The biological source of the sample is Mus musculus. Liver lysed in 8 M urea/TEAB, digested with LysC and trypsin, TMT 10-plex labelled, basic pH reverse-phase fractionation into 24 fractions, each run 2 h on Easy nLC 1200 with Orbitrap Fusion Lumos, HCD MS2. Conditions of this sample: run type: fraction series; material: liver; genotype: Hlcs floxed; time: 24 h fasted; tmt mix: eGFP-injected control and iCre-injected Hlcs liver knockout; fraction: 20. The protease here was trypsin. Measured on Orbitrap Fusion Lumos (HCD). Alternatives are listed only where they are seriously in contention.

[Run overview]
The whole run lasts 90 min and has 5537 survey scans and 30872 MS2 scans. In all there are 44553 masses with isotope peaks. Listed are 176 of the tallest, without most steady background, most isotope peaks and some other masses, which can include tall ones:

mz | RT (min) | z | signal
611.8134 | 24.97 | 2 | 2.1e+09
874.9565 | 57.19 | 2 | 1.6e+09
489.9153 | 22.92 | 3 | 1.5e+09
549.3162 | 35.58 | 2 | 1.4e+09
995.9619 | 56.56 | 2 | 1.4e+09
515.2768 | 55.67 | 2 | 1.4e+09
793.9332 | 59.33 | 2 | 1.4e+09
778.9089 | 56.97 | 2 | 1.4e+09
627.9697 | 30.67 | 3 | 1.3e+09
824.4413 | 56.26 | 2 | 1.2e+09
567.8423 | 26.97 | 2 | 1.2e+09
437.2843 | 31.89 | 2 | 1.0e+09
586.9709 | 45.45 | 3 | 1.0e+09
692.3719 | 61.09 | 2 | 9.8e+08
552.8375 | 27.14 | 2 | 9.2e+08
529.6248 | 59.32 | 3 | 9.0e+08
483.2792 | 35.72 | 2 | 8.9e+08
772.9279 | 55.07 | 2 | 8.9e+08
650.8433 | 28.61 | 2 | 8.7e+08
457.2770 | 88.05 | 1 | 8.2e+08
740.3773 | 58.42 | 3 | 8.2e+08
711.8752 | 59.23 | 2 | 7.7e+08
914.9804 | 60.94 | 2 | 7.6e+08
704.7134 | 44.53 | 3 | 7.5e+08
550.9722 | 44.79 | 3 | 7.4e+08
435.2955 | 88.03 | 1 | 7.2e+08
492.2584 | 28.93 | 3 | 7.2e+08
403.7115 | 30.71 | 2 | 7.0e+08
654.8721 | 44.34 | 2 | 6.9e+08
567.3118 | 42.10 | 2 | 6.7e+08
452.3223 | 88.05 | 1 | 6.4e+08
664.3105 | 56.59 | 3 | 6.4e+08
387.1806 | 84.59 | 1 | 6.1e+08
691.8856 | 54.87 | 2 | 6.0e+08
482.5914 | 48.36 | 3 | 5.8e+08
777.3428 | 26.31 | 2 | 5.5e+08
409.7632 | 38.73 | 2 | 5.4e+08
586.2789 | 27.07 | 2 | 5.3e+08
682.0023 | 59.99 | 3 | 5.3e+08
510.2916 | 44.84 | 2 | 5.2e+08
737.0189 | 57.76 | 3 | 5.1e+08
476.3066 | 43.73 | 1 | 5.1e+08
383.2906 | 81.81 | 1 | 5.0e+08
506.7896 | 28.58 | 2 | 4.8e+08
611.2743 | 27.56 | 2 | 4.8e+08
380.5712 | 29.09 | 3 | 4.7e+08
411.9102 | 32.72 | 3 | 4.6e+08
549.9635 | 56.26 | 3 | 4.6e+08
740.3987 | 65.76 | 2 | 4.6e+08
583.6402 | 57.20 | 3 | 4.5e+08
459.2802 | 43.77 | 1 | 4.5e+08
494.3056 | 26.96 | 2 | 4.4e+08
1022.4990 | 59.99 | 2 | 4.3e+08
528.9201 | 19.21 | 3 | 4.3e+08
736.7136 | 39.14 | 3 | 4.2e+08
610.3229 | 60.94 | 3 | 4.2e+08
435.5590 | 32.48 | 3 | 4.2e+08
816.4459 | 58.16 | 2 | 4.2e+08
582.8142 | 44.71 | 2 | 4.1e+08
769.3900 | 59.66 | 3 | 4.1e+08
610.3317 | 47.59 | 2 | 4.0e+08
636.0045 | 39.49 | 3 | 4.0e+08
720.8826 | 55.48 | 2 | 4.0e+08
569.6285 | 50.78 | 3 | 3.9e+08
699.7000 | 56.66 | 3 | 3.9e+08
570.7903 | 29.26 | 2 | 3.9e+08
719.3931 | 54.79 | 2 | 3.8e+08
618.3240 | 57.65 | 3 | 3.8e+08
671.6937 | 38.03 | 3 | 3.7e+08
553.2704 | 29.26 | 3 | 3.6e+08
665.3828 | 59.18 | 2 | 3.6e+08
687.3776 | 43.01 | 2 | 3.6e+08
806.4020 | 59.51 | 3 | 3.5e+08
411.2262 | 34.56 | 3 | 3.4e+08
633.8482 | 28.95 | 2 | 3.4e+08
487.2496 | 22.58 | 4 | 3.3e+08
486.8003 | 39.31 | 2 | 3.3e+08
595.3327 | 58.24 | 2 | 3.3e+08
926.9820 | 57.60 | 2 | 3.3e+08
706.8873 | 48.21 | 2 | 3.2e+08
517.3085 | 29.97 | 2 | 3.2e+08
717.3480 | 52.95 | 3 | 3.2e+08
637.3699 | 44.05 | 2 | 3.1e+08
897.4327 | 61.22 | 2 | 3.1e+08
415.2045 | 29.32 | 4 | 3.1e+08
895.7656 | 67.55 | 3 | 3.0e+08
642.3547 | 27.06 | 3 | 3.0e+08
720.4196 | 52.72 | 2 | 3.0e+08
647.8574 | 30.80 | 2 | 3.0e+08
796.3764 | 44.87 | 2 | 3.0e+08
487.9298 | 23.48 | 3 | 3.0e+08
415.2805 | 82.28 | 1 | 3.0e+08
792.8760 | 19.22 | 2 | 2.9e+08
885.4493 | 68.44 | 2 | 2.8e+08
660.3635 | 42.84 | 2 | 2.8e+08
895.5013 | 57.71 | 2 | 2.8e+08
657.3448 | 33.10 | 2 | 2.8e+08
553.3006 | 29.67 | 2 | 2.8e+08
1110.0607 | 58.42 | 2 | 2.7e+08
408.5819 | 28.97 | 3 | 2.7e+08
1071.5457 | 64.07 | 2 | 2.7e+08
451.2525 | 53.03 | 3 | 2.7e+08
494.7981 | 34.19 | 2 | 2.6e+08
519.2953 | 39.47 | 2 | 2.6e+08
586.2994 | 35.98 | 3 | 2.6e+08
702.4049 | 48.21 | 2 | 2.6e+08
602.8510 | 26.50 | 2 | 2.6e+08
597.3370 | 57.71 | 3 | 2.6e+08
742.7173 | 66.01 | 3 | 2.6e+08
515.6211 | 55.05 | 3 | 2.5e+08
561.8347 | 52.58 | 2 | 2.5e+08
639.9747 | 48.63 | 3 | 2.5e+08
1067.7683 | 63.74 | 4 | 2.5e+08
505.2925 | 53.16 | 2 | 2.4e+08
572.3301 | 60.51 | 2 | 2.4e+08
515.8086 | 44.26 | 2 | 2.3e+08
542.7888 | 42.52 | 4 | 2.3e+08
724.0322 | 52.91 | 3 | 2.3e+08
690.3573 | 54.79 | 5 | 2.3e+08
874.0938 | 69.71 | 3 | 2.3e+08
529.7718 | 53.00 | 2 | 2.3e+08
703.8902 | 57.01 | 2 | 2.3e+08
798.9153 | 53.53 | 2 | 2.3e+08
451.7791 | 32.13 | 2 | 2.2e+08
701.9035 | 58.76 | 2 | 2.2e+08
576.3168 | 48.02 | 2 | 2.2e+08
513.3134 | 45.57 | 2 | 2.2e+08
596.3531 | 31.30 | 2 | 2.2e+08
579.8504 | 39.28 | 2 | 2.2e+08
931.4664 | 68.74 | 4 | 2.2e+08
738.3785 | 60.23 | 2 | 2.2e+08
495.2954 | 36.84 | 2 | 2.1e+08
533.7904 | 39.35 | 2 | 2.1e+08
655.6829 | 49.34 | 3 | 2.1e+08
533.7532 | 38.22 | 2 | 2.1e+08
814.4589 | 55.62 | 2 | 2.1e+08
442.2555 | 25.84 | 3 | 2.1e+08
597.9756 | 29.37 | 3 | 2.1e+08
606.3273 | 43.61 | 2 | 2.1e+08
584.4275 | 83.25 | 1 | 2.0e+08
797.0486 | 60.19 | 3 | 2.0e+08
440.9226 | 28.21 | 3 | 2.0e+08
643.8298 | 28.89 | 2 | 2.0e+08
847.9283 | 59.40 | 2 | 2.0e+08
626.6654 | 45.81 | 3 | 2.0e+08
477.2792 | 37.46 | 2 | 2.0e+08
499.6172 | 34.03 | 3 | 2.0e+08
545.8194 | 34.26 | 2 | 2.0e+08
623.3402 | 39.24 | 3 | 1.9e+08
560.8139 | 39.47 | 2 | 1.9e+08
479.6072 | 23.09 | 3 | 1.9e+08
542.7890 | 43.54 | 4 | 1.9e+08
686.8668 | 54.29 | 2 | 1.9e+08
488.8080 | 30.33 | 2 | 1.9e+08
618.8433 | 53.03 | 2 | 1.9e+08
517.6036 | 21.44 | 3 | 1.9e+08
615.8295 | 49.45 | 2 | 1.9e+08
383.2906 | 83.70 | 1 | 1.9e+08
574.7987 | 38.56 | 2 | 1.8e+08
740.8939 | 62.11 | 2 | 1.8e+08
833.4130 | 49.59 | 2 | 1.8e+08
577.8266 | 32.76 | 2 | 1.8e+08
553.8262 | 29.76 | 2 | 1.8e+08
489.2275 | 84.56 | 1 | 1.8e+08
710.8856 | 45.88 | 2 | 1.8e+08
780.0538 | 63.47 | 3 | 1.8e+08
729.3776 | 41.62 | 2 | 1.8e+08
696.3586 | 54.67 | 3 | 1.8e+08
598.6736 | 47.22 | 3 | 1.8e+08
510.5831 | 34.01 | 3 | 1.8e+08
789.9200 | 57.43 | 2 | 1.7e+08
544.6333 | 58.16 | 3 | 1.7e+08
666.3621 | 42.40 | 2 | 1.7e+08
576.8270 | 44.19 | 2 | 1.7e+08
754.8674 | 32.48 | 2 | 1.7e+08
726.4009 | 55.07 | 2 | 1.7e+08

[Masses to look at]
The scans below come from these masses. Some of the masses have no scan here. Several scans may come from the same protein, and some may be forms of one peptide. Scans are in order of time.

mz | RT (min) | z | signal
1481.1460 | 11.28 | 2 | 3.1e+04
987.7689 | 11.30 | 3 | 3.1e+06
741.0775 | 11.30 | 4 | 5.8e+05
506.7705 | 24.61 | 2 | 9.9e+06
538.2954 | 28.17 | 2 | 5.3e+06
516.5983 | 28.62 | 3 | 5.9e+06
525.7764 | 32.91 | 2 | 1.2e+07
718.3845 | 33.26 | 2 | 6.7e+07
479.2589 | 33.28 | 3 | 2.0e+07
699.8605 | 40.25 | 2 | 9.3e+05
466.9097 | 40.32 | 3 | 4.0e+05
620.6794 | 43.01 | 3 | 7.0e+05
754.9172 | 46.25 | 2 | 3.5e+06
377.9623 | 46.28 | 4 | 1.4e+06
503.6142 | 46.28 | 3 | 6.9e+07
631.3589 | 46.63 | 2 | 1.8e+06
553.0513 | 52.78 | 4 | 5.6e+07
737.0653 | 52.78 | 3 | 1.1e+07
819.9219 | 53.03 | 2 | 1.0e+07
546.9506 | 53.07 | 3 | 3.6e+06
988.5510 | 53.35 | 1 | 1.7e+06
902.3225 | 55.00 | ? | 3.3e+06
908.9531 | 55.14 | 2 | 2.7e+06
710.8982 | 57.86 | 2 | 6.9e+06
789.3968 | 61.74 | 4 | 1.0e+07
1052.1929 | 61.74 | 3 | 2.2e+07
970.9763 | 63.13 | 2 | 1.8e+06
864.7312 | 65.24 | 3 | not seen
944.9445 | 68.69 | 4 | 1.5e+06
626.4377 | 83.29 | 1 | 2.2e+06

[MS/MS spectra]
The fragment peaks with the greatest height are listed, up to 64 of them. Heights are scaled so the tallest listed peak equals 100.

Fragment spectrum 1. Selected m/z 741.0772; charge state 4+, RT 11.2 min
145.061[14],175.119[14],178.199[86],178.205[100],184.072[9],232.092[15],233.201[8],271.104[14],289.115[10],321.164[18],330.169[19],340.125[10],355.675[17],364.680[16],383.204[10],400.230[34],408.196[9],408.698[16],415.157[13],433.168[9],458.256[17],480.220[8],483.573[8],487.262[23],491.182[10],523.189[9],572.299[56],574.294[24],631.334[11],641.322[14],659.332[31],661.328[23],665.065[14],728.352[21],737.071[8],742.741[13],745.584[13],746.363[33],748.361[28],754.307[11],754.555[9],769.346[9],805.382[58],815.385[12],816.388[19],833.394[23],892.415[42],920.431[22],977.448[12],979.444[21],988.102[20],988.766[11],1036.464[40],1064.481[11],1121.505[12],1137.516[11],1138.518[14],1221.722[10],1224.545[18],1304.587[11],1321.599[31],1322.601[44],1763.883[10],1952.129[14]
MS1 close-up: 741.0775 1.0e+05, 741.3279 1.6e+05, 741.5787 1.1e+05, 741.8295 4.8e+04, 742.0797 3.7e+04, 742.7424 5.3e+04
Peak annotations: 175.119 (y1 +R) | 400.230 (y4 +PGA) | 487.262 (y5 +S) | 574.294 (y6 +S) | 661.328 (y7 +S) | 748.361 (y8 +S) | 805.382 (y9 +G) | 892.415 (y10 +S) | 979.444 (y11 +S) | 1036.464 (y12 +G) | 1137.516 (y13 +T) | 1224.545 (y14 +S) | 1321.599 (y15 +P) | 458.256 (b4) | 572.299 (b5 +N) | 659.332 (b6 +S) | 746.363 (b7 +S) | 833.394 (b8 +S) | 920.431 (b9 +S) | 977.448 (b10 +G) | 1064.481 (b11 +S) | 1121.505 (b12 +G) | 383.204 (y4-NH3) | 641.322 (b6-H2O) | 728.352 (b7-H2O) | 815.385 (b8-H2O) | 631.334 (a6) | 145.061 (internal-SG) | 232.092 (internal-SSG) | 271.104 (internal-NSS-H2O) | 289.115 (internal-NSS) | 1138.518 (y13 iso1) | 1322.601 (y15 iso1)
Best candidate: [+229.1629]-GGGGNSSSSGSGSGSGSGSPSTGSSGSSSSPGAR (99%)
Protein: Aspartyl/asparaginyl beta-hydroxylase (Asph, Q8BSY0)

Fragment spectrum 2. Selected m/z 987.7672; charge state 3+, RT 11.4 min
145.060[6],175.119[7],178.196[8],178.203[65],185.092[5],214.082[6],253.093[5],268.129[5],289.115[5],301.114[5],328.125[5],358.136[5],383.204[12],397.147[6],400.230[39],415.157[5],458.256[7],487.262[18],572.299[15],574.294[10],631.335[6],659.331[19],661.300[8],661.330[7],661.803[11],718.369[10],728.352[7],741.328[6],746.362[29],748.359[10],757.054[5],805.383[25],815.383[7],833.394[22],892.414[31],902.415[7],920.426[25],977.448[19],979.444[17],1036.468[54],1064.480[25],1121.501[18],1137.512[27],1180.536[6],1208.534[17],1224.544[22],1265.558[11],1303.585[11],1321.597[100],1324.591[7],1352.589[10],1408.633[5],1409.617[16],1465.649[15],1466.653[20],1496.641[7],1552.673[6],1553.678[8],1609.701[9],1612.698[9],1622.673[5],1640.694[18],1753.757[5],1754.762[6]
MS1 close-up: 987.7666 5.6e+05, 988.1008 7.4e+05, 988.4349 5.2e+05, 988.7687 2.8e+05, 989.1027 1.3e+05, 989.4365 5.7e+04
The same neutral mass as scan 1, at another charge and at about the same time. Shared peaks include scan 1's y8, y9, y10, y11, y12, y13, y14 and y15.
Peak annotations: 175.119 (y1 +R) | 400.230 (y4 +PGA) | 487.262 (y5 +S) | 574.294 (y6 +S) | 661.330 (y7 +S) | 748.359 (y8 +S) | 805.383 (y9 +G) | 892.414 (y10 +S) | 979.444 (y11 +S) | 1036.468 (y12 +G) | 1137.512 (y13 +T) | 1224.544 (y14 +S) | 1321.597 (y15 +P) | 661.300 (y15++) | 1408.633 (y16 +S) | 1465.649 (y17 +G) | 1552.673 (y18 +S) | 1609.701 (y19 +G) | 1753.757 (y21 +GS) | 458.256 (b4) | 572.299 (b5 +N) | 659.331 (b6 +S) | 746.362 (b7 +S) | 833.394 (b8 +S) | 920.426 (b9 +S) | 977.448 (b10 +G) | 1064.480 (b11 +S) | 1121.501 (b12 +G) | 1208.534 (b13 +S) | 1265.558 (b14 +G) | 1352.589 (b15 +S) | 1409.617 (b16 +G) | 1496.641 (b17 +S) | 1640.694 (b19 +GS) | 383.204 (y4-NH3) | 1303.585 (y15-H2O) | 728.352 (b7-H2O) | 815.383 (b8-H2O) | 902.415 (b9-H2O) | 1622.673 (b19-H2O) | 631.335 (a6) | 718.369 (a7) | 1180.536 (a13) | 1324.591 (a15) | 1612.698 (a19) | 145.060 (internal-SG) | 185.092 (internal-SP) | 289.115 (internal-NSS) | 661.803 (y15++ iso1) | 1466.653 (y17 iso1) | 1553.678 (y18 iso1) | 1754.762 (y21 iso1)
Best candidate: [+229.1629]-GGGGNSSSSGSGSGSGSGSPSTGSSGSSSSPGAR (99%)
Protein: Aspartyl/asparaginyl beta-hydroxylase (Asph, Q8BSY0)

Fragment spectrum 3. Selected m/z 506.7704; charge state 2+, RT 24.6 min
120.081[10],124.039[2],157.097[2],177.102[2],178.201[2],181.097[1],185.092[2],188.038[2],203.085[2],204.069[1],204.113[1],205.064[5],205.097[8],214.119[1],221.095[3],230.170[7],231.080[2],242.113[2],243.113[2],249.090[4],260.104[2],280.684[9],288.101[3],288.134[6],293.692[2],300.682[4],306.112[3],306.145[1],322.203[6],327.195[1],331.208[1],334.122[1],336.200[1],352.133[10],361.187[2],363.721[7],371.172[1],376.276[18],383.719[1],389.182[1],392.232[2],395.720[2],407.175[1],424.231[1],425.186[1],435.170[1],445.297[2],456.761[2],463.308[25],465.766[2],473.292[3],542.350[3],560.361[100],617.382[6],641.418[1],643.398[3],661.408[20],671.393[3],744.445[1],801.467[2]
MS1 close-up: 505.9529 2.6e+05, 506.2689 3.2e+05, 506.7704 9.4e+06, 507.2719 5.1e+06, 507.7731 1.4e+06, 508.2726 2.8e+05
Peak annotations: 376.276 (y1 +K[+229.1629]) | 463.308 (y2 +S) | 560.361 (y3 +P) | 661.408 (y4 +T) | 331.208 (y4++) | 205.097 (b2 +FG) | 352.133 (b3 +M[+15.9949]) | 445.297 (y2-H2O) | 542.350 (y3-H2O) | 643.398 (y4-H2O) | 322.203 (y4-H2O++) | 744.445 (y5-CH4SO) | 395.720 (y5-H2O++) | 801.467 (y6-CH4SO) | 424.231 (y6-H2O++) | 288.134 (b3-CH4SO) | 334.122 (b3-H2O) | 389.182 (b4-CH4SO) | 435.170 (b4-H2O) | 177.102 (a2) | 157.097 (internal-PS-CO) | 185.092 (internal-PS) | 205.064 (internal-GM[+15.9949]) | 221.095 (internal-M[+15.9949]T-CO) | 231.080 (internal-M[+15.9949]T-H2O) | 249.090 (internal-M[+15.9949]T) | 288.101 (internal-GM[+15.9949]T-H2O) | 306.112 (internal-GM[+15.9949]T) | 120.081 (Imm-F) | 230.170 (tag ion)
Best candidate: FGM[+15.9949]TPSK[+229.1629] (99%)
Protein: Transitional endoplasmic reticulum ATPase (Vcp, Q01853)

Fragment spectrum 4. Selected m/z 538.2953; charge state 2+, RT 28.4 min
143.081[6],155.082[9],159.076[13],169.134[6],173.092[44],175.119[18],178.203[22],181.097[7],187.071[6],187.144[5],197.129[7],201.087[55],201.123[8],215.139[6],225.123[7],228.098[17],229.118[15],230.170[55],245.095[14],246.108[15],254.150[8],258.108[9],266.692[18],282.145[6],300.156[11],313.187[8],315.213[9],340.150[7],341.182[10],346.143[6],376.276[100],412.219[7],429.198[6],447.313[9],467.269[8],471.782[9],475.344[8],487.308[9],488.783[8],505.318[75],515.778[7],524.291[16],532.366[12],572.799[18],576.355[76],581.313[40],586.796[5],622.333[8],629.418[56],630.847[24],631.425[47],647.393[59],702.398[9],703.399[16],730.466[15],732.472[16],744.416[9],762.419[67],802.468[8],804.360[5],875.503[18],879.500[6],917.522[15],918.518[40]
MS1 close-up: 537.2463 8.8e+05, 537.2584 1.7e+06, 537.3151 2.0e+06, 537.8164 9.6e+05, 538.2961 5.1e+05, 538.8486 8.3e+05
Peak annotations: 376.276 (y1 +K[+229.1629]) | 505.318 (y2 +E) | 576.355 (y3 +A) | 647.393 (y4 +A) | 762.419 (y5 +D) | 875.503 (y6 +L) | 201.087 (b2 +AE) | 429.198 (b4 +LD) | 487.308 (y2-H2O) | 744.416 (y5-H2O) | 173.092 (a2) | 143.081 (internal-AA) | 159.076 (internal-DA-CO) | 187.071 (internal-DA) | 201.123 (internal-LD-CO) | 229.118 (internal-LD) | 258.108 (internal-DAA) | 300.156 (internal-LDA) | 230.170 (tag ion)
Best candidate: AELDAAEK[+229.1629] (99%)
Protein: Aspartyl/asparaginyl beta-hydroxylase (Asph, Q8BSY0)

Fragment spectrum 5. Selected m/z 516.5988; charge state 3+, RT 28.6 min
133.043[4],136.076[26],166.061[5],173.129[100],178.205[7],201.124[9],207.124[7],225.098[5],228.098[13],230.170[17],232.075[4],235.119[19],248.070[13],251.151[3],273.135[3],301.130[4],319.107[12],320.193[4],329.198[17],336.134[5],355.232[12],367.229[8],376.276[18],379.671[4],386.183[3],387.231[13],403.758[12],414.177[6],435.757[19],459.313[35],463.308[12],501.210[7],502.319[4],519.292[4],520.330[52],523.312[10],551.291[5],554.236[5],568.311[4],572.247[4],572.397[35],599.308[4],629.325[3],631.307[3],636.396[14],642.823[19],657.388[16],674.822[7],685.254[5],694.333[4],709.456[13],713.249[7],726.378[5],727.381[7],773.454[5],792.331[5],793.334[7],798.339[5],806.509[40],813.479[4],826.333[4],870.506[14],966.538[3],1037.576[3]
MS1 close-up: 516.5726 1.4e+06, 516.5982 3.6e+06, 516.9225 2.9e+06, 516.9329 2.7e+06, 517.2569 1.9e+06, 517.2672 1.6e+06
Peak annotations: 376.276 (y1 +K[+229.1629]) | 463.308 (y2 +S) | 520.330 (y3 +G) | 657.388 (y4 +H) | 329.198 (y4++) | 813.479 (y6 +GV) | 414.177 (b3 +[+42.0106]-AYH) | 501.210 (b4 +S) | 572.247 (b5 +A) | 792.331 (b7 +YG) | 502.319 (y3-H2O) | 320.193 (y4-H2O++) | 554.236 (b5-H2O) | 386.183 (a3) | 136.076 (Imm-Y) | 230.170 (tag ion)
Best candidate: [+42.0106]-AYHSAYGVHGSK[+229.1629] (99%)
Protein: Protein YIF1A (Yif1a, Q91XB7)

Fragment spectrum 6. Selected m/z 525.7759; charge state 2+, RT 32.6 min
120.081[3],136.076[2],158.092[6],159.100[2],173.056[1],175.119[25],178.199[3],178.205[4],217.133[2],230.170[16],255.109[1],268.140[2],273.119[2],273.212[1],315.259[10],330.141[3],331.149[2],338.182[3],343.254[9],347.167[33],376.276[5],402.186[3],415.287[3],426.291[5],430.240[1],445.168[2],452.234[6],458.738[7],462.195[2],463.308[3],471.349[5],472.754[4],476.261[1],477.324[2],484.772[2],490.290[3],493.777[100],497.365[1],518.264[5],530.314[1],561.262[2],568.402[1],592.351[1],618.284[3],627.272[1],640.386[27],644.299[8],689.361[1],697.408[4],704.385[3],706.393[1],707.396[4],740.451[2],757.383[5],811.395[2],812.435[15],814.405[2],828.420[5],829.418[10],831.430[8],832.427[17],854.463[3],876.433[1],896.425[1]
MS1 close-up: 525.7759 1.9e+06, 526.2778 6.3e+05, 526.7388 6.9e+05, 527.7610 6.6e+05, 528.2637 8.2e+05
Peak annotations: 175.119 (y1 +R) | 347.167 (y3 +GD) | 462.195 (y4 +D) | 561.262 (y5 +V) | 343.254 (b1 +[+229.1629]-L) | 490.290 (b2 +M[+15.9949]) | 704.385 (b4 +VD) | 876.433 (b6 +GD) | 158.092 (y1-NH3) | 273.119 (y2-NH3) | 330.141 (y3-NH3) | 445.168 (y4-NH3) | 644.299 (y6-CH4SO) | 426.291 (b2-CH4SO) | 640.386 (b4-CH4SO) | 697.408 (b5-CH4SO) | 812.435 (b6-CH4SO) | 315.259 (a1) | 493.777 (p-CH4SO++) | 230.170 (tag ion)
Best candidate: [+229.1629]-LM[+15.9949]VDGDR (99%)
Protein: Plastin-3 (Pls3, Q99K51)

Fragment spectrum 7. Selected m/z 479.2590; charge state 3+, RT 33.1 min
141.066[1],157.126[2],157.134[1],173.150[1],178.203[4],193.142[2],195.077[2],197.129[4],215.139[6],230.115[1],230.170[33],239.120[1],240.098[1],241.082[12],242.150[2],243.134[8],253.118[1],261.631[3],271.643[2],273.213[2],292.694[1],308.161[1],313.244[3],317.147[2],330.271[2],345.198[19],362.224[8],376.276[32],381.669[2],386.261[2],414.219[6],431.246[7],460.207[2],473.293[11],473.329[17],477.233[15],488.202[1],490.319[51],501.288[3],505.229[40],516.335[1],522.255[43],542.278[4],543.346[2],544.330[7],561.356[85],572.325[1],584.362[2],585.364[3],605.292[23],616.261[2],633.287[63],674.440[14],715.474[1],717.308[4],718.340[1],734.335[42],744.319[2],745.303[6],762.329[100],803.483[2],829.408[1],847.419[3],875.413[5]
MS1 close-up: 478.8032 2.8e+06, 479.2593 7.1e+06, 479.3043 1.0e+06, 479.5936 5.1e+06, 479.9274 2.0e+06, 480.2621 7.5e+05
Peak annotations: 376.276 (y1 +K[+229.1629]) | 490.319 (y2 +N) | 561.356 (y3 +A) | 674.440 (y4 +I) | 803.483 (y5 +E) | 345.198 (b1 +[+229.1629]-D) | 505.229 (b2 +C[+57.0215]) | 633.287 (b3 +Q) | 762.329 (b4 +E) | 875.413 (b5 +I) | 473.293 (y2-NH3) | 543.346 (y3-H2O) | 544.330 (y3-NH3) | 616.261 (b3-NH3) | 744.319 (b4-H2O) | 745.303 (b4-NH3) | 477.233 (a2) | 605.292 (a3) | 734.335 (a4) | 847.419 (a5) | 215.139 (internal-EI-CO) | 243.134 (internal-EI) | 230.170 (tag ion)
Best candidate: [+229.1629]-DC[+57.0215]QEIANK[+229.1629] (99%)
Protein: Fibrinogen gamma chain (Fgg, Q8VCM7)

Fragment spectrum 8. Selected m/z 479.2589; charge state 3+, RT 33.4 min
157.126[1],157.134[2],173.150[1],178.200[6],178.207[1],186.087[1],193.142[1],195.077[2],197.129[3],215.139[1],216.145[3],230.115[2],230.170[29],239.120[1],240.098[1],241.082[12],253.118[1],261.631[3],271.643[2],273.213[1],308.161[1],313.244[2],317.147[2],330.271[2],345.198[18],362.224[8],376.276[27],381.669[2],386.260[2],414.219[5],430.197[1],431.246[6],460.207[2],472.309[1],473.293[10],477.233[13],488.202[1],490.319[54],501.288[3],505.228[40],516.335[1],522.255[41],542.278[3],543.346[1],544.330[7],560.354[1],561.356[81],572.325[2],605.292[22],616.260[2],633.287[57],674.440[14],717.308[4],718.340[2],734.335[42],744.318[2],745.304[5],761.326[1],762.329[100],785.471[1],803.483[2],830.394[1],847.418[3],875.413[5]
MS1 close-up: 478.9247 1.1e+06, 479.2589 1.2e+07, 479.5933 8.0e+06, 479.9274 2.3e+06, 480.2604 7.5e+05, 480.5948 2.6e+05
Same precursor as scan 7 and at about the same time. Shared peaks include that scan's b3, b4, b5, y1, y2, y3, y4 and y5.
Peak annotations: 376.276 (y1 +K[+229.1629]) | 490.319 (y2 +N) | 561.356 (y3 +A) | 674.440 (y4 +I) | 803.483 (y5 +E) | 345.198 (b1 +[+229.1629]-D) | 505.228 (b2 +C[+57.0215]) | 633.287 (b3 +Q) | 762.329 (b4 +E) | 875.413 (b5 +I) | 472.309 (y2-H2O) | 473.293 (y2-NH3) | 543.346 (y3-H2O) | 544.330 (y3-NH3) | 785.471 (y5-H2O) | 616.260 (b3-NH3) | 744.318 (b4-H2O) | 745.304 (b4-NH3) | 477.233 (a2) | 605.292 (a3) | 734.335 (a4) | 847.418 (a5) | 186.087 (internal-AN) | 230.170 (tag ion)
Best candidate: [+229.1629]-DC[+57.0215]QEIANK[+229.1629] (99%)
Protein: Fibrinogen gamma chain (Fgg, Q8VCM7)

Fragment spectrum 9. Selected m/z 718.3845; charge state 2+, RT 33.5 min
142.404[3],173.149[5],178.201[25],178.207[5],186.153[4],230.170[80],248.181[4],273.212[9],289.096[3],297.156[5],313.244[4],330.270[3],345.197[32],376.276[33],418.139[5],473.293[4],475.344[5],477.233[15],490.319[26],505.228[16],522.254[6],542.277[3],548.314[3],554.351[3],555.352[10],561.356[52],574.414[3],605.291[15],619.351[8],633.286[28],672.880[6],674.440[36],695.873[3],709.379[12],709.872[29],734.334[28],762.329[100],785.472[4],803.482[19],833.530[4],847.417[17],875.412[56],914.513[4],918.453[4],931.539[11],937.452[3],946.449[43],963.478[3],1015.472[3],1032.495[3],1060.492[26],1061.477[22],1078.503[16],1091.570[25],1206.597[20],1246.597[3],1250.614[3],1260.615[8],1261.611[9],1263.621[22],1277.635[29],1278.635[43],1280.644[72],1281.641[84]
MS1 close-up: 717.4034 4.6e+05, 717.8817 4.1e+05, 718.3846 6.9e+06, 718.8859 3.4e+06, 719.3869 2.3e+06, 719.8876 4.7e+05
Same neutral mass as scan 8, in a different charge state and at about the same time. Shared peaks include that scan's b3, b4, b5, y1, y2, y3, y4 and y5.
Peak annotations: 376.276 (y1 +K[+229.1629]) | 490.319 (y2 +N) | 561.356 (y3 +A) | 674.440 (y4 +I) | 803.482 (y5 +E) | 931.539 (y6 +Q) | 1091.570 (y7 +C[+57.0215]) | 345.197 (b1 +[+229.1629]-D) | 505.228 (b2 +C[+57.0215]) | 633.286 (b3 +Q) | 762.329 (b4 +E) | 875.412 (b5 +I) | 946.449 (b6 +A) | 1060.492 (b7 +N) | 473.293 (y2-NH3) | 785.472 (y5-H2O) | 914.513 (y6-NH3) | 477.233 (a2) | 605.291 (a3) | 734.334 (a4) | 847.417 (a5) | 918.453 (a6) | 1032.495 (a7) | 709.379 (p-H2O++) | 709.872 (p-NH3++) | 289.096 (internal-C[+57.0215]Q) | 418.139 (internal-C[+57.0215]QE) | 230.170 (tag ion)
Best candidate: [+229.1629]-DC[+57.0215]QEIANK[+229.1629] (99%)
Protein: Fibrinogen gamma chain (Fgg, Q8VCM7)

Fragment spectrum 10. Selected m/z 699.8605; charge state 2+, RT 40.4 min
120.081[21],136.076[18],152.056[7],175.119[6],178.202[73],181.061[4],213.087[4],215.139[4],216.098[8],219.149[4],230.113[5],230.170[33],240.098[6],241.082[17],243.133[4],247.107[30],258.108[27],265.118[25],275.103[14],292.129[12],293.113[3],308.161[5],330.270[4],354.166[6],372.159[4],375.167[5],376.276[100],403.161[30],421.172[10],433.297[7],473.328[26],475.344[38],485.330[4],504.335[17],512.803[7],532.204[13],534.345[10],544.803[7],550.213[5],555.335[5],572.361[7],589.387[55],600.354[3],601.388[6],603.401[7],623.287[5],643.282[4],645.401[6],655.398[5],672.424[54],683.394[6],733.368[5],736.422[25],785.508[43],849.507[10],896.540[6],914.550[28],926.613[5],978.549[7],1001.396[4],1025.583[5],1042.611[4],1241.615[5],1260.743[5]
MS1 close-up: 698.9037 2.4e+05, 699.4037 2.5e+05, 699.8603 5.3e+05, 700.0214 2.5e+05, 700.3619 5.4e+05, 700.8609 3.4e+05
Peak annotations: 376.276 (y1 +K[+229.1629]) | 475.344 (y2 +V) | 589.387 (y3 +N) | 736.422 (y4 +M[+15.9949]) | 849.507 (y5 +L) | 978.549 (y6 +E) | 293.113 (b2 +EY) | 421.172 (b3 +Q) | 550.213 (b4 +E) | 572.361 (y3-NH3) | 672.424 (y4-CH4SO) | 785.508 (y5-CH4SO) | 914.550 (y6-CH4SO) | 1042.611 (y7-CH4SO) | 544.803 (y7-H2O++) | 275.103 (b2-H2O) | 403.161 (b3-H2O) | 532.204 (b4-H2O) | 265.118 (a2) | 375.167 (internal-LM[+15.9949]N) | 136.076 (Imm-Y) | 230.170 (tag ion)
Best candidate: EYQELM[+15.9949]NVK[+229.1629] (99%)
Protein: Keratin, type II cytoskeletal 6A (Krt6a, P50446) (or a close relative), a common contaminant

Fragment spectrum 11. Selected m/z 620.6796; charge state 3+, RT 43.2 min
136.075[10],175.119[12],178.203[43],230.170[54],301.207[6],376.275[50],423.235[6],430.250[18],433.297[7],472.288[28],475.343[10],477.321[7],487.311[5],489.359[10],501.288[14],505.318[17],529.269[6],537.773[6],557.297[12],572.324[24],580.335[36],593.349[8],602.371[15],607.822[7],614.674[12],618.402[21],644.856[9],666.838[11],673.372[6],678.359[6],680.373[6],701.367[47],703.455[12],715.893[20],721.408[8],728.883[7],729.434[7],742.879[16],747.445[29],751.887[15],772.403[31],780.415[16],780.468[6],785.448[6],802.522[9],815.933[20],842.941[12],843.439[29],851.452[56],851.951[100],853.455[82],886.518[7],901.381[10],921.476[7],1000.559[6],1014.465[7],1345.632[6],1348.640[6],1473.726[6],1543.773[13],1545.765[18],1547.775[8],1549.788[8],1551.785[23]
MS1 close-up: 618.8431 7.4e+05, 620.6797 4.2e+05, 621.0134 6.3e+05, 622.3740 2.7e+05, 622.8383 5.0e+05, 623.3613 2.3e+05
Peak annotations: 376.275 (y1 +K[+229.1629]) | 505.318 (y2 +E) | 618.402 (y3 +L) | 747.445 (y4 +E) | 580.335 (y8++) | 644.856 (y9++ +E) | 680.373 (y10++ +A) | 715.893 (y11++ +A) | 780.415 (y12++ +E) | 301.207 (b1 +[+229.1629]-A) | 430.250 (b2 +E) | 501.288 (b3 +A) | 572.324 (b4 +A) | 701.367 (b5 +E) | 772.403 (b6 +A) | 843.439 (b7 +A) | 557.297 (b9++ +NR) | 678.359 (b11++ +EL) | 742.879 (b12++ +E) | 487.311 (y2-H2O) | 729.434 (y4-H2O) | 886.518 (y5-NH3) | 1000.559 (y6-NH3) | 673.372 (a5) | 614.674 (p-H2O+++) | 230.170 (tag ion)
Best candidate: [+229.1629]-AEAAEAANRELEK[+229.1629] (99%)
Protein: Guanylate-binding protein 2 (Gbp2, Q9Z0E6)

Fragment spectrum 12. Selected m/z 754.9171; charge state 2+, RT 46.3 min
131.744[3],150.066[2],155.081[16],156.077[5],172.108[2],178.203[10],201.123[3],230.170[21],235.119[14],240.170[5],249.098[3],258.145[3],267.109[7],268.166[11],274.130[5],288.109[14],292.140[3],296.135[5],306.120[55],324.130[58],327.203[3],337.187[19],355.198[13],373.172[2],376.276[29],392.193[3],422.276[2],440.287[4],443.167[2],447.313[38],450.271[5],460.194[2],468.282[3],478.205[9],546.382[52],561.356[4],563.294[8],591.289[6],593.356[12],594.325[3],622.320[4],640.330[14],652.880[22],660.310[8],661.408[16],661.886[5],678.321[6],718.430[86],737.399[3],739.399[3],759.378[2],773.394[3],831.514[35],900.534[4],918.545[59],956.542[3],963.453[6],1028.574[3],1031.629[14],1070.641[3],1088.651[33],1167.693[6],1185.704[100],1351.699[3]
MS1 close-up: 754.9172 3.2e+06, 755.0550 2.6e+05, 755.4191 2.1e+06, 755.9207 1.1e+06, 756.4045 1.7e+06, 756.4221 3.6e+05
Peak annotations: 376.276 (y1 +K[+229.1629]) | 447.313 (y2 +A) | 546.382 (y3 +V) | 661.408 (y4 +D) | 718.430 (y5 +G) | 831.514 (y6 +I) | 918.545 (y7 +S) | 1031.629 (y8 +L) | 1088.651 (y9 +G) | 1185.704 (y10 +P) | 593.356 (y10++) | 661.886 (y11++ +H) | 324.130 (b3 +GEH) | 478.205 (b5 +PG) | 591.289 (b6 +L) | 678.321 (b7 +S) | 963.453 (b10 +IGD) | 900.534 (y7-H2O) | 1070.641 (y9-H2O) | 1167.693 (y10-H2O) | 652.880 (y11-H2O++) | 306.120 (b3-H2O) | 460.194 (b5-H2O) | 660.310 (b7-H2O) | 773.394 (b8-H2O) | 296.135 (a3) | 563.294 (a6) | 155.081 (internal-PG) | 201.123 (internal-LS) | 235.119 (internal-HP) | 249.098 (internal-EH-H2O) | 258.145 (internal-GLS) | 267.109 (internal-EH) | 268.166 (internal-PGL) | 292.140 (internal-HPG) | 355.198 (internal-PGLS) | 373.172 (internal-SIGD) | 468.282 (internal-PGLSI) | 230.170 (tag ion)
Best candidate: GEHPGLSIGDVAK[+229.1629] (99%)
Protein: High mobility group protein B1 (Hmgb1, P63158)

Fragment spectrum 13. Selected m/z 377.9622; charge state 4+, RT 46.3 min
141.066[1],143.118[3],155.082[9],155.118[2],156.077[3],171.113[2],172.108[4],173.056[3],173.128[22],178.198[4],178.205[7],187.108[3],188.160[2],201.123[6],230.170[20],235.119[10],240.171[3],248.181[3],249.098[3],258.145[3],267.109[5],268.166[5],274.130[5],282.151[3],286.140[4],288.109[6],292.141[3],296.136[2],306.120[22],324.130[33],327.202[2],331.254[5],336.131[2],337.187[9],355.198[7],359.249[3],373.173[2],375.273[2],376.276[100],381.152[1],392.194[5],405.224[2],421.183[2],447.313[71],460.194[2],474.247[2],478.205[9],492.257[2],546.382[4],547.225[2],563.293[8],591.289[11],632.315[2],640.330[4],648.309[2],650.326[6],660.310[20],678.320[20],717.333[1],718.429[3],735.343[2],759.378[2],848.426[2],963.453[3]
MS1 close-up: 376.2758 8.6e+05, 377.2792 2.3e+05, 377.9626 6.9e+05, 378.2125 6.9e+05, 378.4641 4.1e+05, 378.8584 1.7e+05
Same neutral mass as scan 12, in a different charge state and at about the same time. Shared peaks include scan 12's b5, b6, b7, b10, y1, y2, y3 and y5.
Peak annotations: 376.276 (y1 +K[+229.1629]) | 447.313 (y2 +A) | 546.382 (y3 +V) | 718.429 (y5 +GD) | 324.130 (b3 +GEH) | 421.183 (b4 +P) | 478.205 (b5 +G) | 591.289 (b6 +L) | 678.320 (b7 +S) | 848.426 (b9 +IG) | 963.453 (b10 +D) | 359.249 (y1-NH3) | 306.120 (b3-H2O) | 460.194 (b5-H2O) | 660.310 (b7-H2O) | 296.136 (a3) | 563.293 (a6) | 650.326 (a7) | 143.118 (internal-GL-CO) | 155.082 (internal-PG) | 171.113 (internal-GL) | 173.056 (internal-GD) | 173.128 (internal-LS-CO) | 201.123 (internal-LS) | 235.119 (internal-HP) | 249.098 (internal-EH-H2O) | 258.145 (internal-GLS) | 267.109 (internal-EH) | 268.166 (internal-PGL) | 286.140 (internal-IGD) | 292.141 (internal-HPG) | 355.198 (internal-PGLS) | 373.173 (internal-SIGD) | 405.224 (internal-HPGL) | 230.170 (tag ion)
Best candidate: GEHPGLSIGDVAK[+229.1629] (99%)
Protein: High mobility group protein B1 (Hmgb1, P63158)

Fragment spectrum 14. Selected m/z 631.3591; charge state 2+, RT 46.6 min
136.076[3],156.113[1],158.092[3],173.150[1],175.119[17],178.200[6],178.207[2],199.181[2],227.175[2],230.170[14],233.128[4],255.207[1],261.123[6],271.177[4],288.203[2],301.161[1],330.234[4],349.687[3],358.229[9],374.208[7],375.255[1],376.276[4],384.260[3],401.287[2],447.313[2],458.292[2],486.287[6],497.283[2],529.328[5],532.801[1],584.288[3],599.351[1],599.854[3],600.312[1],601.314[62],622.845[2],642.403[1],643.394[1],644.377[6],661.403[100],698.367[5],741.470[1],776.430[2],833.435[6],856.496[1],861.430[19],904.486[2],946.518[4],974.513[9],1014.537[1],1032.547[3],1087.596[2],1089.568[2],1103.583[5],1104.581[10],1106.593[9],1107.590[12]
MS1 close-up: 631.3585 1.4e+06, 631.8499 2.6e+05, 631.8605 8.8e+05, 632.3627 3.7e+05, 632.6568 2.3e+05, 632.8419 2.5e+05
Peak annotations: 175.119 (y1 +R) | 288.203 (y2 +L) | 401.287 (y3 +L) | 661.403 (y5 +PY) | 776.430 (y6 +D) | 904.486 (y7 +Q) | 358.229 (b1 +[+229.1629]-Q) | 486.287 (b2 +Q) | 601.314 (b3 +D) | 698.367 (b4 +P) | 861.430 (b5 +Y) | 974.513 (b6 +L) | 1087.596 (b7 +L) | 158.092 (y1-NH3) | 271.177 (y2-NH3) | 384.260 (y3-NH3) | 644.377 (y5-NH3) | 584.288 (b3-NH3) | 330.234 (a1) | 458.292 (a2) | 833.435 (a5) | 946.518 (a6) | 622.845 (p-NH3++) | 199.181 (internal-LL-CO) | 227.175 (internal-LL) | 233.128 (internal-PY-CO) | 261.123 (internal-PY) | 374.208 (internal-PYL) | 136.076 (Imm-Y) | 230.170 (tag ion)
Best candidate: [+229.1629]-QQDPYLLR (99%)
Protein: Transducin beta-like protein 2 (Tbl2, Q9R099)

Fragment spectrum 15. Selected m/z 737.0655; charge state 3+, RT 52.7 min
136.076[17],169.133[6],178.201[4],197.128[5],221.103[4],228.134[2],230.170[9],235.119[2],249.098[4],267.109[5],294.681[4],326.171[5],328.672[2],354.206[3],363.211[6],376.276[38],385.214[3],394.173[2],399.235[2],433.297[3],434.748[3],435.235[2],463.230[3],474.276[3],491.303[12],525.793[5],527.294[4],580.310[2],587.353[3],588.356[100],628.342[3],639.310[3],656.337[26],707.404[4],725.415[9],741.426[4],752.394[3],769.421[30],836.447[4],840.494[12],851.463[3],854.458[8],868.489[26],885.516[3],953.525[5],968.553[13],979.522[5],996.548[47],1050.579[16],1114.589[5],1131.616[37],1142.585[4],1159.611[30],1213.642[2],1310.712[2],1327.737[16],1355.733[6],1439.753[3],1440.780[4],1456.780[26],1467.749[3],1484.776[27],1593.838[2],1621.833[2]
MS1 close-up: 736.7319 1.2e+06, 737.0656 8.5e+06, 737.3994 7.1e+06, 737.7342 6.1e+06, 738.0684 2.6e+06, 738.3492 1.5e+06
Peak annotations: 376.276 (y1 +K[+229.1629]) | 491.303 (y2 +D) | 588.356 (y3 +P) | 294.681 (y3++) | 725.415 (y4 +H) | 363.211 (y4++) | 854.458 (y5 +E) | 953.525 (y6 +V) | 1050.579 (y7 +P) | 525.793 (y7++) | 1213.642 (y8 +Y) | 1440.780 (y10 +VQ) | 399.235 (b3 +REL) | 527.294 (b4 +Q) | 656.337 (b5 +E) | 328.672 (b5++) | 769.421 (b6 +L) | 385.214 (b6++) | 868.489 (b7 +V) | 434.748 (b7++) | 996.548 (b8 +Q) | 1159.611 (b9 +Y) | 580.310 (b9++) | 1355.733 (b11 +PV) | 1484.776 (b12 +E) | 1621.833 (b13 +H) | 474.276 (y2-NH3) | 707.404 (y4-H2O) | 354.206 (y4-H2O++) | 836.447 (y5-H2O) | 639.310 (b5-NH3) | 752.394 (b6-NH3) | 851.463 (b7-NH3) | 979.522 (b8-NH3) | 1142.585 (b9-NH3) | 1467.749 (b12-NH3) | 628.342 (a5) | 741.426 (a6) | 840.494 (a7) | 968.553 (a8) | 1131.616 (a9) | 1327.737 (a11) | 1456.780 (a12) | 1593.838 (a13) | 169.133 (internal-PV-CO) | 197.128 (internal-PV) | 228.134 (internal-VQ) | 235.119 (internal-HP) | 249.098 (internal-EH-H2O) | 267.109 (internal-EH) | 326.171 (internal-PVE) | 463.230 (internal-PVEH) | 136.076 (Imm-Y) | 230.170 (tag ion)
Best candidate: RELQELVQYPVEHPDK[+229.1629] (99%)
Protein: Transitional endoplasmic reticulum ATPase (Vcp, Q01853)

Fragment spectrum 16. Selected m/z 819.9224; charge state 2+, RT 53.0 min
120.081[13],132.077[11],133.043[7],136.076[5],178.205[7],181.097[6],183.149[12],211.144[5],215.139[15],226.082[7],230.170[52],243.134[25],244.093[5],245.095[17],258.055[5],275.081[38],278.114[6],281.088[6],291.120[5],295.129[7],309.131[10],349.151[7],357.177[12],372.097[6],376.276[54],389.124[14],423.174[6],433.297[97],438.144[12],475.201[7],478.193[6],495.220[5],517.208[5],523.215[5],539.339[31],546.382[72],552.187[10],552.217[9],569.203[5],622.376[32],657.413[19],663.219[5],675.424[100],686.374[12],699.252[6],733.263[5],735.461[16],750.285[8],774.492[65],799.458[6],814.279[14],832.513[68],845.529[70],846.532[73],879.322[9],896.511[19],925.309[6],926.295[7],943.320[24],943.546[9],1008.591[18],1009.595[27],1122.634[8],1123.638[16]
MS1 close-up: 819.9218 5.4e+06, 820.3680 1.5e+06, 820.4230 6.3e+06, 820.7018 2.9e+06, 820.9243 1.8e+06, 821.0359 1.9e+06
Peak annotations: 376.276 (y1 +K[+229.1629]) | 433.297 (y2 +G) | 546.382 (y3 +L) | 675.424 (y4 +E) | 774.492 (y5 +V) | 845.529 (y6 +A) | 1008.591 (y7 +Y) | 1122.634 (y8 +N) | 243.134 (b2 +LE) | 357.177 (b3 +N) | 517.208 (b4 +C[+57.0215]) | 657.413 (y4-H2O) | 215.139 (a2) | 226.082 (internal-EN-H2O) | 244.093 (internal-EN) | 275.081 (internal-NC[+57.0215]) | 278.114 (internal-NY) | 349.151 (internal-NYA) | 389.124 (internal-NC[+57.0215]N) | 438.144 (internal-C[+57.0215]NY) | 552.187 (internal-NC[+57.0215]NY) | 133.043 (Imm-C(cam)) | 136.076 (Imm-Y) | 230.170 (tag ion) | 846.532 (y6 iso1)
Best candidate: LENC[+57.0215]NYAVELGK[+229.1629] (70%); alternatively IENC[+57.0215]NYAVELGK[+229.1629] (30%)
Protein: Plastin-3 (Pls3, Q99K51) (or a close relative)

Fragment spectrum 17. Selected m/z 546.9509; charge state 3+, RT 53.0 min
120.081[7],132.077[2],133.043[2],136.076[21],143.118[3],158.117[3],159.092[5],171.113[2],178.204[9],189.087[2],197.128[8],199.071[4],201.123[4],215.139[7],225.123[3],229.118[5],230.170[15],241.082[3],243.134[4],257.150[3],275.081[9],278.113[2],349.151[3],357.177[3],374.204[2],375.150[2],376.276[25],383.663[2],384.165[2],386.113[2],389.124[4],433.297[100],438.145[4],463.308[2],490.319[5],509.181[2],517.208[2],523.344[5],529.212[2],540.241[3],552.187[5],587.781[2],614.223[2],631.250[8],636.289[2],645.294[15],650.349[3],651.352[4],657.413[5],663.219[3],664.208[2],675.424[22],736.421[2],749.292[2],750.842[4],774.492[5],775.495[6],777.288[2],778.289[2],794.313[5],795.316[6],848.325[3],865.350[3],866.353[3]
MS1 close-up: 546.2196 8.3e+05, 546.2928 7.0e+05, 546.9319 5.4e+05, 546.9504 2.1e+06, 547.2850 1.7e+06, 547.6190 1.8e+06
Peak annotations: 376.276 (y1 +K[+229.1629]) | 433.297 (y2 +G) | 675.424 (y4 +EL) | 774.492 (y5 +V) | 243.134 (b2 +LE) | 357.177 (b3 +N) | 517.208 (b4 +C[+57.0215]) | 631.250 (b5 +N) | 794.313 (b6 +Y) | 865.350 (b7 +A) | 657.413 (y4-H2O) | 225.123 (b2-H2O) | 614.223 (b5-NH3) | 777.288 (b6-NH3) | 848.325 (b7-NH3) | 215.139 (a2) | 143.118 (internal-AV-CO) | 171.113 (internal-AV) | 201.123 (internal-VE-CO) | 229.118 (internal-VE) | 275.081 (internal-NC[+57.0215]) | 278.113 (internal-NY) | 349.151 (internal-NYA) | 389.124 (internal-NC[+57.0215]N) | 438.145 (internal-C[+57.0215]NY) | 509.181 (internal-C[+57.0215]NYA) | 552.187 (internal-NC[+57.0215]NY) | 133.043 (Imm-C(cam)) | 136.076 (Imm-Y) | 230.170 (tag ion) | 866.353 (b7 iso1)
Best candidate: LENC[+57.0215]NYAVELGK[+229.1629] (70%); alternatively IENC[+57.0215]NYAVELGK[+229.1629] (30%)
Protein: Plastin-3 (Pls3, Q99K51) (or a close relative)

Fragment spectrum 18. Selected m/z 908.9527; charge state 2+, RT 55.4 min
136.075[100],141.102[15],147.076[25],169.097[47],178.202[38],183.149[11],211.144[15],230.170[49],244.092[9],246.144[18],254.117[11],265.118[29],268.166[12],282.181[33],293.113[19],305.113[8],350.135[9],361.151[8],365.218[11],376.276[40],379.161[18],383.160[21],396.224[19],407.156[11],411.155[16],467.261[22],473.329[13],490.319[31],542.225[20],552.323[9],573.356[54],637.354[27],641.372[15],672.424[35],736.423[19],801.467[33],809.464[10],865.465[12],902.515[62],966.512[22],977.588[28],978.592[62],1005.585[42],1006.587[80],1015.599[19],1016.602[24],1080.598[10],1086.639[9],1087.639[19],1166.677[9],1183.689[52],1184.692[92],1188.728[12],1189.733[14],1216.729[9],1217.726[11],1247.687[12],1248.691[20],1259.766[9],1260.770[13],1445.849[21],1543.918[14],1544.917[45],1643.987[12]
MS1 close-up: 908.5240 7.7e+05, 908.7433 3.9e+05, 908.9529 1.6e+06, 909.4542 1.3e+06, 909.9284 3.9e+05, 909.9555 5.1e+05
Peak annotations: 376.276 (y1 +K[+229.1629]) | 490.319 (y2 +N) | 637.354 (y3 +M[+15.9949]) | 736.423 (y4 +V) | 865.465 (y5 +E) | 966.512 (y6 +T) | 1247.687 (y9 +PAL) | 293.113 (b2 +YE) | 350.135 (b3 +G) | 407.156 (b4 +G) | 573.356 (y3-CH4SO) | 672.424 (y4-CH4SO) | 801.467 (y5-CH4SO) | 902.515 (y6-CH4SO) | 1015.599 (y7-CH4SO) | 1086.639 (y8-CH4SO) | 1183.689 (y9-CH4SO) | 265.118 (a2) | 379.161 (a4) | 244.092 (internal-EGG) | 282.181 (internal-PAL) | 136.075 (Imm-Y) | 230.170 (tag ion)
Best candidate: YEGGYPALTEVM[+15.9949]NK[+229.1629] (99%)
Protein: Protein NipSnap homolog 2 (Nipsnap2, O55126)

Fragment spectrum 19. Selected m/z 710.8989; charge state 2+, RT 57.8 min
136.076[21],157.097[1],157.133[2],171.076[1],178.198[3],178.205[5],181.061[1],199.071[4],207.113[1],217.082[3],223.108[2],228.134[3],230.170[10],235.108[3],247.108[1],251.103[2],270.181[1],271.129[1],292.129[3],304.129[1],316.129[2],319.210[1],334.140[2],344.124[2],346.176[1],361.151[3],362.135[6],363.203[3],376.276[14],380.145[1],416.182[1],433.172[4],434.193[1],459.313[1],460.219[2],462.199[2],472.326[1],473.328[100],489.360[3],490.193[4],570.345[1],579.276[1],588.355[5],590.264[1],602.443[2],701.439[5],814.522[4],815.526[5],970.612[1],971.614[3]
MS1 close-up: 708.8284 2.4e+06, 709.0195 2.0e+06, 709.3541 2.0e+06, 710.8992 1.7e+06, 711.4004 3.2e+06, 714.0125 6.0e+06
Peak annotations: 376.276 (y1 +K[+229.1629]) | 473.328 (y2 +P) | 588.355 (y3 +D) | 701.439 (y4 +L) | 814.522 (y5 +I) | 970.612 (y7 +GV) | 217.082 (b2 +ES) | 380.145 (b3 +Y) | 570.345 (y3-H2O) | 199.071 (b2-H2O) | 362.135 (b3-H2O) | 433.172 (b4-H2O) | 490.193 (b5-H2O) | 157.097 (internal-GV) | 207.113 (internal-YA-CO) | 223.108 (internal-SY-CO) | 228.134 (internal-AGV) | 235.108 (internal-YA) | 251.103 (internal-SY) | 270.181 (internal-GVI) | 292.129 (internal-YAG) | 136.076 (Imm-Y) | 230.170 (tag ion)
Best candidate: ESYAGVILDPK[+229.1629] (99%)
Protein: Complement C5 (C5, P06684)

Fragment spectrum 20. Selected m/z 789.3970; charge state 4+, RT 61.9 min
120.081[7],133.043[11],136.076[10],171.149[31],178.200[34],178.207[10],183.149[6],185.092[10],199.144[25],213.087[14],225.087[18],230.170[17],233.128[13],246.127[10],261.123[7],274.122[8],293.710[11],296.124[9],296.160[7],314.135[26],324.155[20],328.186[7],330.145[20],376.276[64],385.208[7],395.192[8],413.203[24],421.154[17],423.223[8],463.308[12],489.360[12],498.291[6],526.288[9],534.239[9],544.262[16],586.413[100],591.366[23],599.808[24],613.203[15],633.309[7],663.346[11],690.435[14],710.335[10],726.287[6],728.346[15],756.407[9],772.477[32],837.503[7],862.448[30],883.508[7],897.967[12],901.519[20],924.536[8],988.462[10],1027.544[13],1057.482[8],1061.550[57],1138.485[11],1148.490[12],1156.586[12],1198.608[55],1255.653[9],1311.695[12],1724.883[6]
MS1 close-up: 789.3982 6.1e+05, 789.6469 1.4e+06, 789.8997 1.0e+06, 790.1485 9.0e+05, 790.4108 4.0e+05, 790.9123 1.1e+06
Peak annotations: 376.276 (y1 +K[+229.1629]) | 489.360 (y2 +I) | 586.413 (y3 +P) | 293.710 (y3++) | 772.477 (y5 +GE) | 901.519 (y6 +E) | 1061.550 (y7 +C[+57.0215]) | 1198.608 (y8 +H) | 599.808 (y8++) | 1311.695 (y9 +I) | 756.407 (y11++ +TV) | 862.448 (y13++ +PD) | 897.967 (y14++ +A) | 199.144 (b2 +VV) | 328.186 (b3 +E) | 544.262 (b5 +TD) | 728.346 (b7 +PS) | 988.462 (b9 +PY) | 1148.490 (b10 +C[+57.0215]) | 883.508 (y6-H2O) | 1156.586 (y18-H2O++) | 710.335 (b7-H2O) | 171.149 (a2) | 185.092 (internal-PS) | 213.087 (internal-DP) | 233.128 (internal-PY-CO) | 246.127 (internal-C[+57.0215]I-CO) | 261.123 (internal-PY) | 274.122 (internal-C[+57.0215]I) | 296.124 (internal-TDP-H2O) | 314.135 (internal-TDP) | 413.203 (internal-PDTV) | 421.154 (internal-PYC[+57.0215]) | 526.288 (internal-PDTVI) | 534.239 (internal-PYC[+57.0215]I) | 633.309 (internal-PYC[+57.0215]IV) | 663.346 (internal-PDTVIH) | 133.043 (Imm-C(cam)) | 136.076 (Imm-Y) | 230.170 (tag ion)
Best candidate: VVETDPSPYC[+57.0215]IVAPDTVIHC[+57.0215]EGEPIK[+229.1629] (99%)
Protein: Transitional endoplasmic reticulum ATPase (Vcp, Q01853)

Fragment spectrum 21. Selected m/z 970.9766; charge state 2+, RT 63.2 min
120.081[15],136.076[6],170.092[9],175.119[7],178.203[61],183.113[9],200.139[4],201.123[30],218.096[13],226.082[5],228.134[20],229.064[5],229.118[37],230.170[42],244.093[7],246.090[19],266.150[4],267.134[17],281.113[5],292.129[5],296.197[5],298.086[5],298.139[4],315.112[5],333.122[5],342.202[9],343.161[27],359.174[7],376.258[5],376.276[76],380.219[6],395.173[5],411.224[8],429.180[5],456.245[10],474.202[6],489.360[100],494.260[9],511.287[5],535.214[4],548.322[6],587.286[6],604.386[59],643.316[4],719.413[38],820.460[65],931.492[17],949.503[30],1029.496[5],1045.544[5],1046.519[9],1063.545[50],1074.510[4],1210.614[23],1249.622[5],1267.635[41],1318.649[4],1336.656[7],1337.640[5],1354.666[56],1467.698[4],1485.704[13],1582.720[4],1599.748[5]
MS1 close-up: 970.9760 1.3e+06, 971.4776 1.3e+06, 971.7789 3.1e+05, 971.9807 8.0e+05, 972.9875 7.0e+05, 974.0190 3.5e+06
Peak annotations: 376.276 (y1 +K[+229.1629]) | 489.360 (y2 +L) | 604.386 (y3 +D) | 719.413 (y4 +D) | 820.460 (y5 +T) | 949.503 (y6 +E) | 1063.545 (y7 +N) | 1210.614 (y8 +F) | 1267.635 (y9 +G) | 1354.666 (y10 +S) | 1485.704 (y11 +M) | 1599.748 (y12 +N) | 229.118 (b2 +ID) | 342.202 (b3 +I) | 456.245 (b4 +N) | 587.286 (b5 +M) | 931.492 (y6-H2O) | 1045.544 (y7-H2O) | 1046.519 (y7-NH3) | 1249.622 (y9-H2O) | 1336.656 (y10-H2O) | 1337.640 (y10-NH3) | 1467.698 (y11-H2O) | 1582.720 (y12-NH3) | 201.123 (a2) | 200.139 (internal-IN-CO) | 218.096 (internal-NM-CO) | 226.082 (internal-NE-H2O) | 228.134 (internal-IN) | 244.093 (internal-NE) | 246.090 (internal-NM) | 292.129 (internal-SGF) | 315.112 (internal-NMS-H2O) | 333.122 (internal-NMS) | 343.161 (internal-DIN) | 359.174 (internal-INM) | 474.202 (internal-DINM) | 120.081 (Imm-F) | 230.170 (tag ion)
Best candidate: IDINMSGFNETDDLK[+229.1629] (99%)
Protein: Plastin-3 (Pls3, Q99K51)

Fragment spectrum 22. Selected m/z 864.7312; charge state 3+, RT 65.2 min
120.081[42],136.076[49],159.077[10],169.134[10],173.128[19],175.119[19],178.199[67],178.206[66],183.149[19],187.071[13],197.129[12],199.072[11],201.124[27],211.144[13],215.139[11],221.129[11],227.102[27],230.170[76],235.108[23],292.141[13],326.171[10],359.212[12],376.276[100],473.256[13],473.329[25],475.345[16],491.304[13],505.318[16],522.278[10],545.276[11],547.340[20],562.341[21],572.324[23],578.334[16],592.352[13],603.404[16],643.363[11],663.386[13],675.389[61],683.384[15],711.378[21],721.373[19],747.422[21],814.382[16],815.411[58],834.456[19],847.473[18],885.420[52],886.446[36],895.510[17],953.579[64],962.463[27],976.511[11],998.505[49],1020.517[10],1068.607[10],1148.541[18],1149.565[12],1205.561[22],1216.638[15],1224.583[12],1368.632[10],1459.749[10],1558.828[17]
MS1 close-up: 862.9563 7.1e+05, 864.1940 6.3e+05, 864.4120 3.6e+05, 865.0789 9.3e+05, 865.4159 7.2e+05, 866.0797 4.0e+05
Peak annotations: 376.276 (y1 +K[+229.1629]) | 491.304 (y2 +D) | 578.334 (y3 +S) | 675.389 (y4 +P) | 962.463 (y7 +GDD) | 572.324 (b4) | 643.363 (b5 +A) | 815.411 (b7 +GD) | 886.446 (b8 +A) | 1148.541 (b10 +FD) | 1205.561 (b11 +G) | 1368.632 (b12 +Y) | 120.081 (Imm-F) | 136.076 (Imm-Y) | 230.170 (tag ion)
Best candidate: [+229.1629]-IGGDAGDAFDGYDFGDDPSDK[+229.1629] (99%)
Protein: Fibrinogen gamma chain (Fgg, Q8VCM7)

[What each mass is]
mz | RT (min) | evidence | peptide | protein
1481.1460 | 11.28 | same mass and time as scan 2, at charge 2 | [+229.1629]-GGGGNSSSSGSGSGSGSGSPSTGSSGSSSSPGAR | Asph
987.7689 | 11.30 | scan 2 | [+229.1629]-GGGGNSSSSGSGSGSGSGSPSTGSSGSSSSPGAR | Asph
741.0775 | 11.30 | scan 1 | [+229.1629]-GGGGNSSSSGSGSGSGSGSPSTGSSGSSSSPGAR | Asph
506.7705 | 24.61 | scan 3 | FGM[+15.9949]TPSK[+229.1629] | Vcp
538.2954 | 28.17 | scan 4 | AELDAAEK[+229.1629] | Asph
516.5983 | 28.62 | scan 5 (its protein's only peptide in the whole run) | [+42.0106]-AYHSAYGVHGSK[+229.1629] | Yif1a (rests on one peptide)
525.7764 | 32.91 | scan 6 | [+229.1629]-LM[+15.9949]VDGDR | Pls3
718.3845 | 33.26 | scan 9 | [+229.1629]-DC[+57.0215]QEIANK[+229.1629] | Fgg
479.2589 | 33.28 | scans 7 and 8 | [+229.1629]-DC[+57.0215]QEIANK[+229.1629] | Fgg
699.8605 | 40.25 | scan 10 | EYQELM[+15.9949]NVK[+229.1629] | Krt6a (or a close relative), a contaminant
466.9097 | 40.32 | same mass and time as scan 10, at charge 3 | EYQELM[+15.9949]NVK[+229.1629] | Krt6a (or a close relative), a contaminant
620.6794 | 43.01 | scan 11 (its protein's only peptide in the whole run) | [+229.1629]-AEAAEAANRELEK[+229.1629] | Gbp2 (rests on one peptide)
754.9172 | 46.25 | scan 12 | GEHPGLSIGDVAK[+229.1629] | Hmgb1
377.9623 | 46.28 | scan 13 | GEHPGLSIGDVAK[+229.1629] | Hmgb1
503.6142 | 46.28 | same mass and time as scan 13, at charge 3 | GEHPGLSIGDVAK[+229.1629] | Hmgb1
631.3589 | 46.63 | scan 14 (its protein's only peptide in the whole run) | [+229.1629]-QQDPYLLR | Tbl2 (rests on one peptide)
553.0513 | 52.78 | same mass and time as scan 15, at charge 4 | RELQELVQYPVEHPDK[+229.1629] | Vcp
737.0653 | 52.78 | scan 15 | RELQELVQYPVEHPDK[+229.1629] | Vcp
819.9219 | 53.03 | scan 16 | LENC[+57.0215]NYAVELGK[+229.1629] (I or L uncertain) | Pls3 (or a close relative)
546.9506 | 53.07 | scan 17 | LENC[+57.0215]NYAVELGK[+229.1629] (I or L uncertain) | Pls3 (or a close relative)
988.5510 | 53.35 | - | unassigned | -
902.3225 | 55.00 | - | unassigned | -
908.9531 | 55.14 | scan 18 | YEGGYPALTEVM[+15.9949]NK[+229.1629] | Nipsnap2
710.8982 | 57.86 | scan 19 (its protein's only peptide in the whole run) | ESYAGVILDPK[+229.1629] | C5 (rests on one peptide)
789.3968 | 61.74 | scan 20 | VVETDPSPYC[+57.0215]IVAPDTVIHC[+57.0215]EGEPIK[+229.1629] | Vcp
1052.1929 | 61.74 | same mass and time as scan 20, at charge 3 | VVETDPSPYC[+57.0215]IVAPDTVIHC[+57.0215]EGEPIK[+229.1629] | Vcp
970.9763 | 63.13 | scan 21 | IDINMSGFNETDDLK[+229.1629] | Pls3
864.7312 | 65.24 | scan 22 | [+229.1629]-IGGDAGDAFDGYDFGDDPSDK[+229.1629] | Fgg
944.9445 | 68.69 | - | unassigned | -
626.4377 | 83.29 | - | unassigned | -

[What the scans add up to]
- Scans 1, 2 and 4: 2 peptides of Aspartyl/asparaginyl beta-hydroxylase (Asph, Q8BSY0). These scans cover residues 9-42 and 326-333 of its 741 residues.
- Scans 3, 15 and 20: 3 peptides of Transitional endoplasmic reticulum ATPase (Vcp, Q01853). These scans cover residues 165-190, 487-502 and 506-512 of its 806 residues.
- Scans 6, 16, 17 and 21: 3 peptides of Plastin-3 (Pls3, Q99K51). These scans cover residues 60-66, 321-335 and 460-471 of its 630 residues. 1 of the peptides could also come from a close relative.
- Scans 7, 8, 9 and 22: 2 peptides of Fibrinogen gamma chain (Fgg, Q8VCM7). These scans cover residues 177-184 and 307-327 of its 436 residues.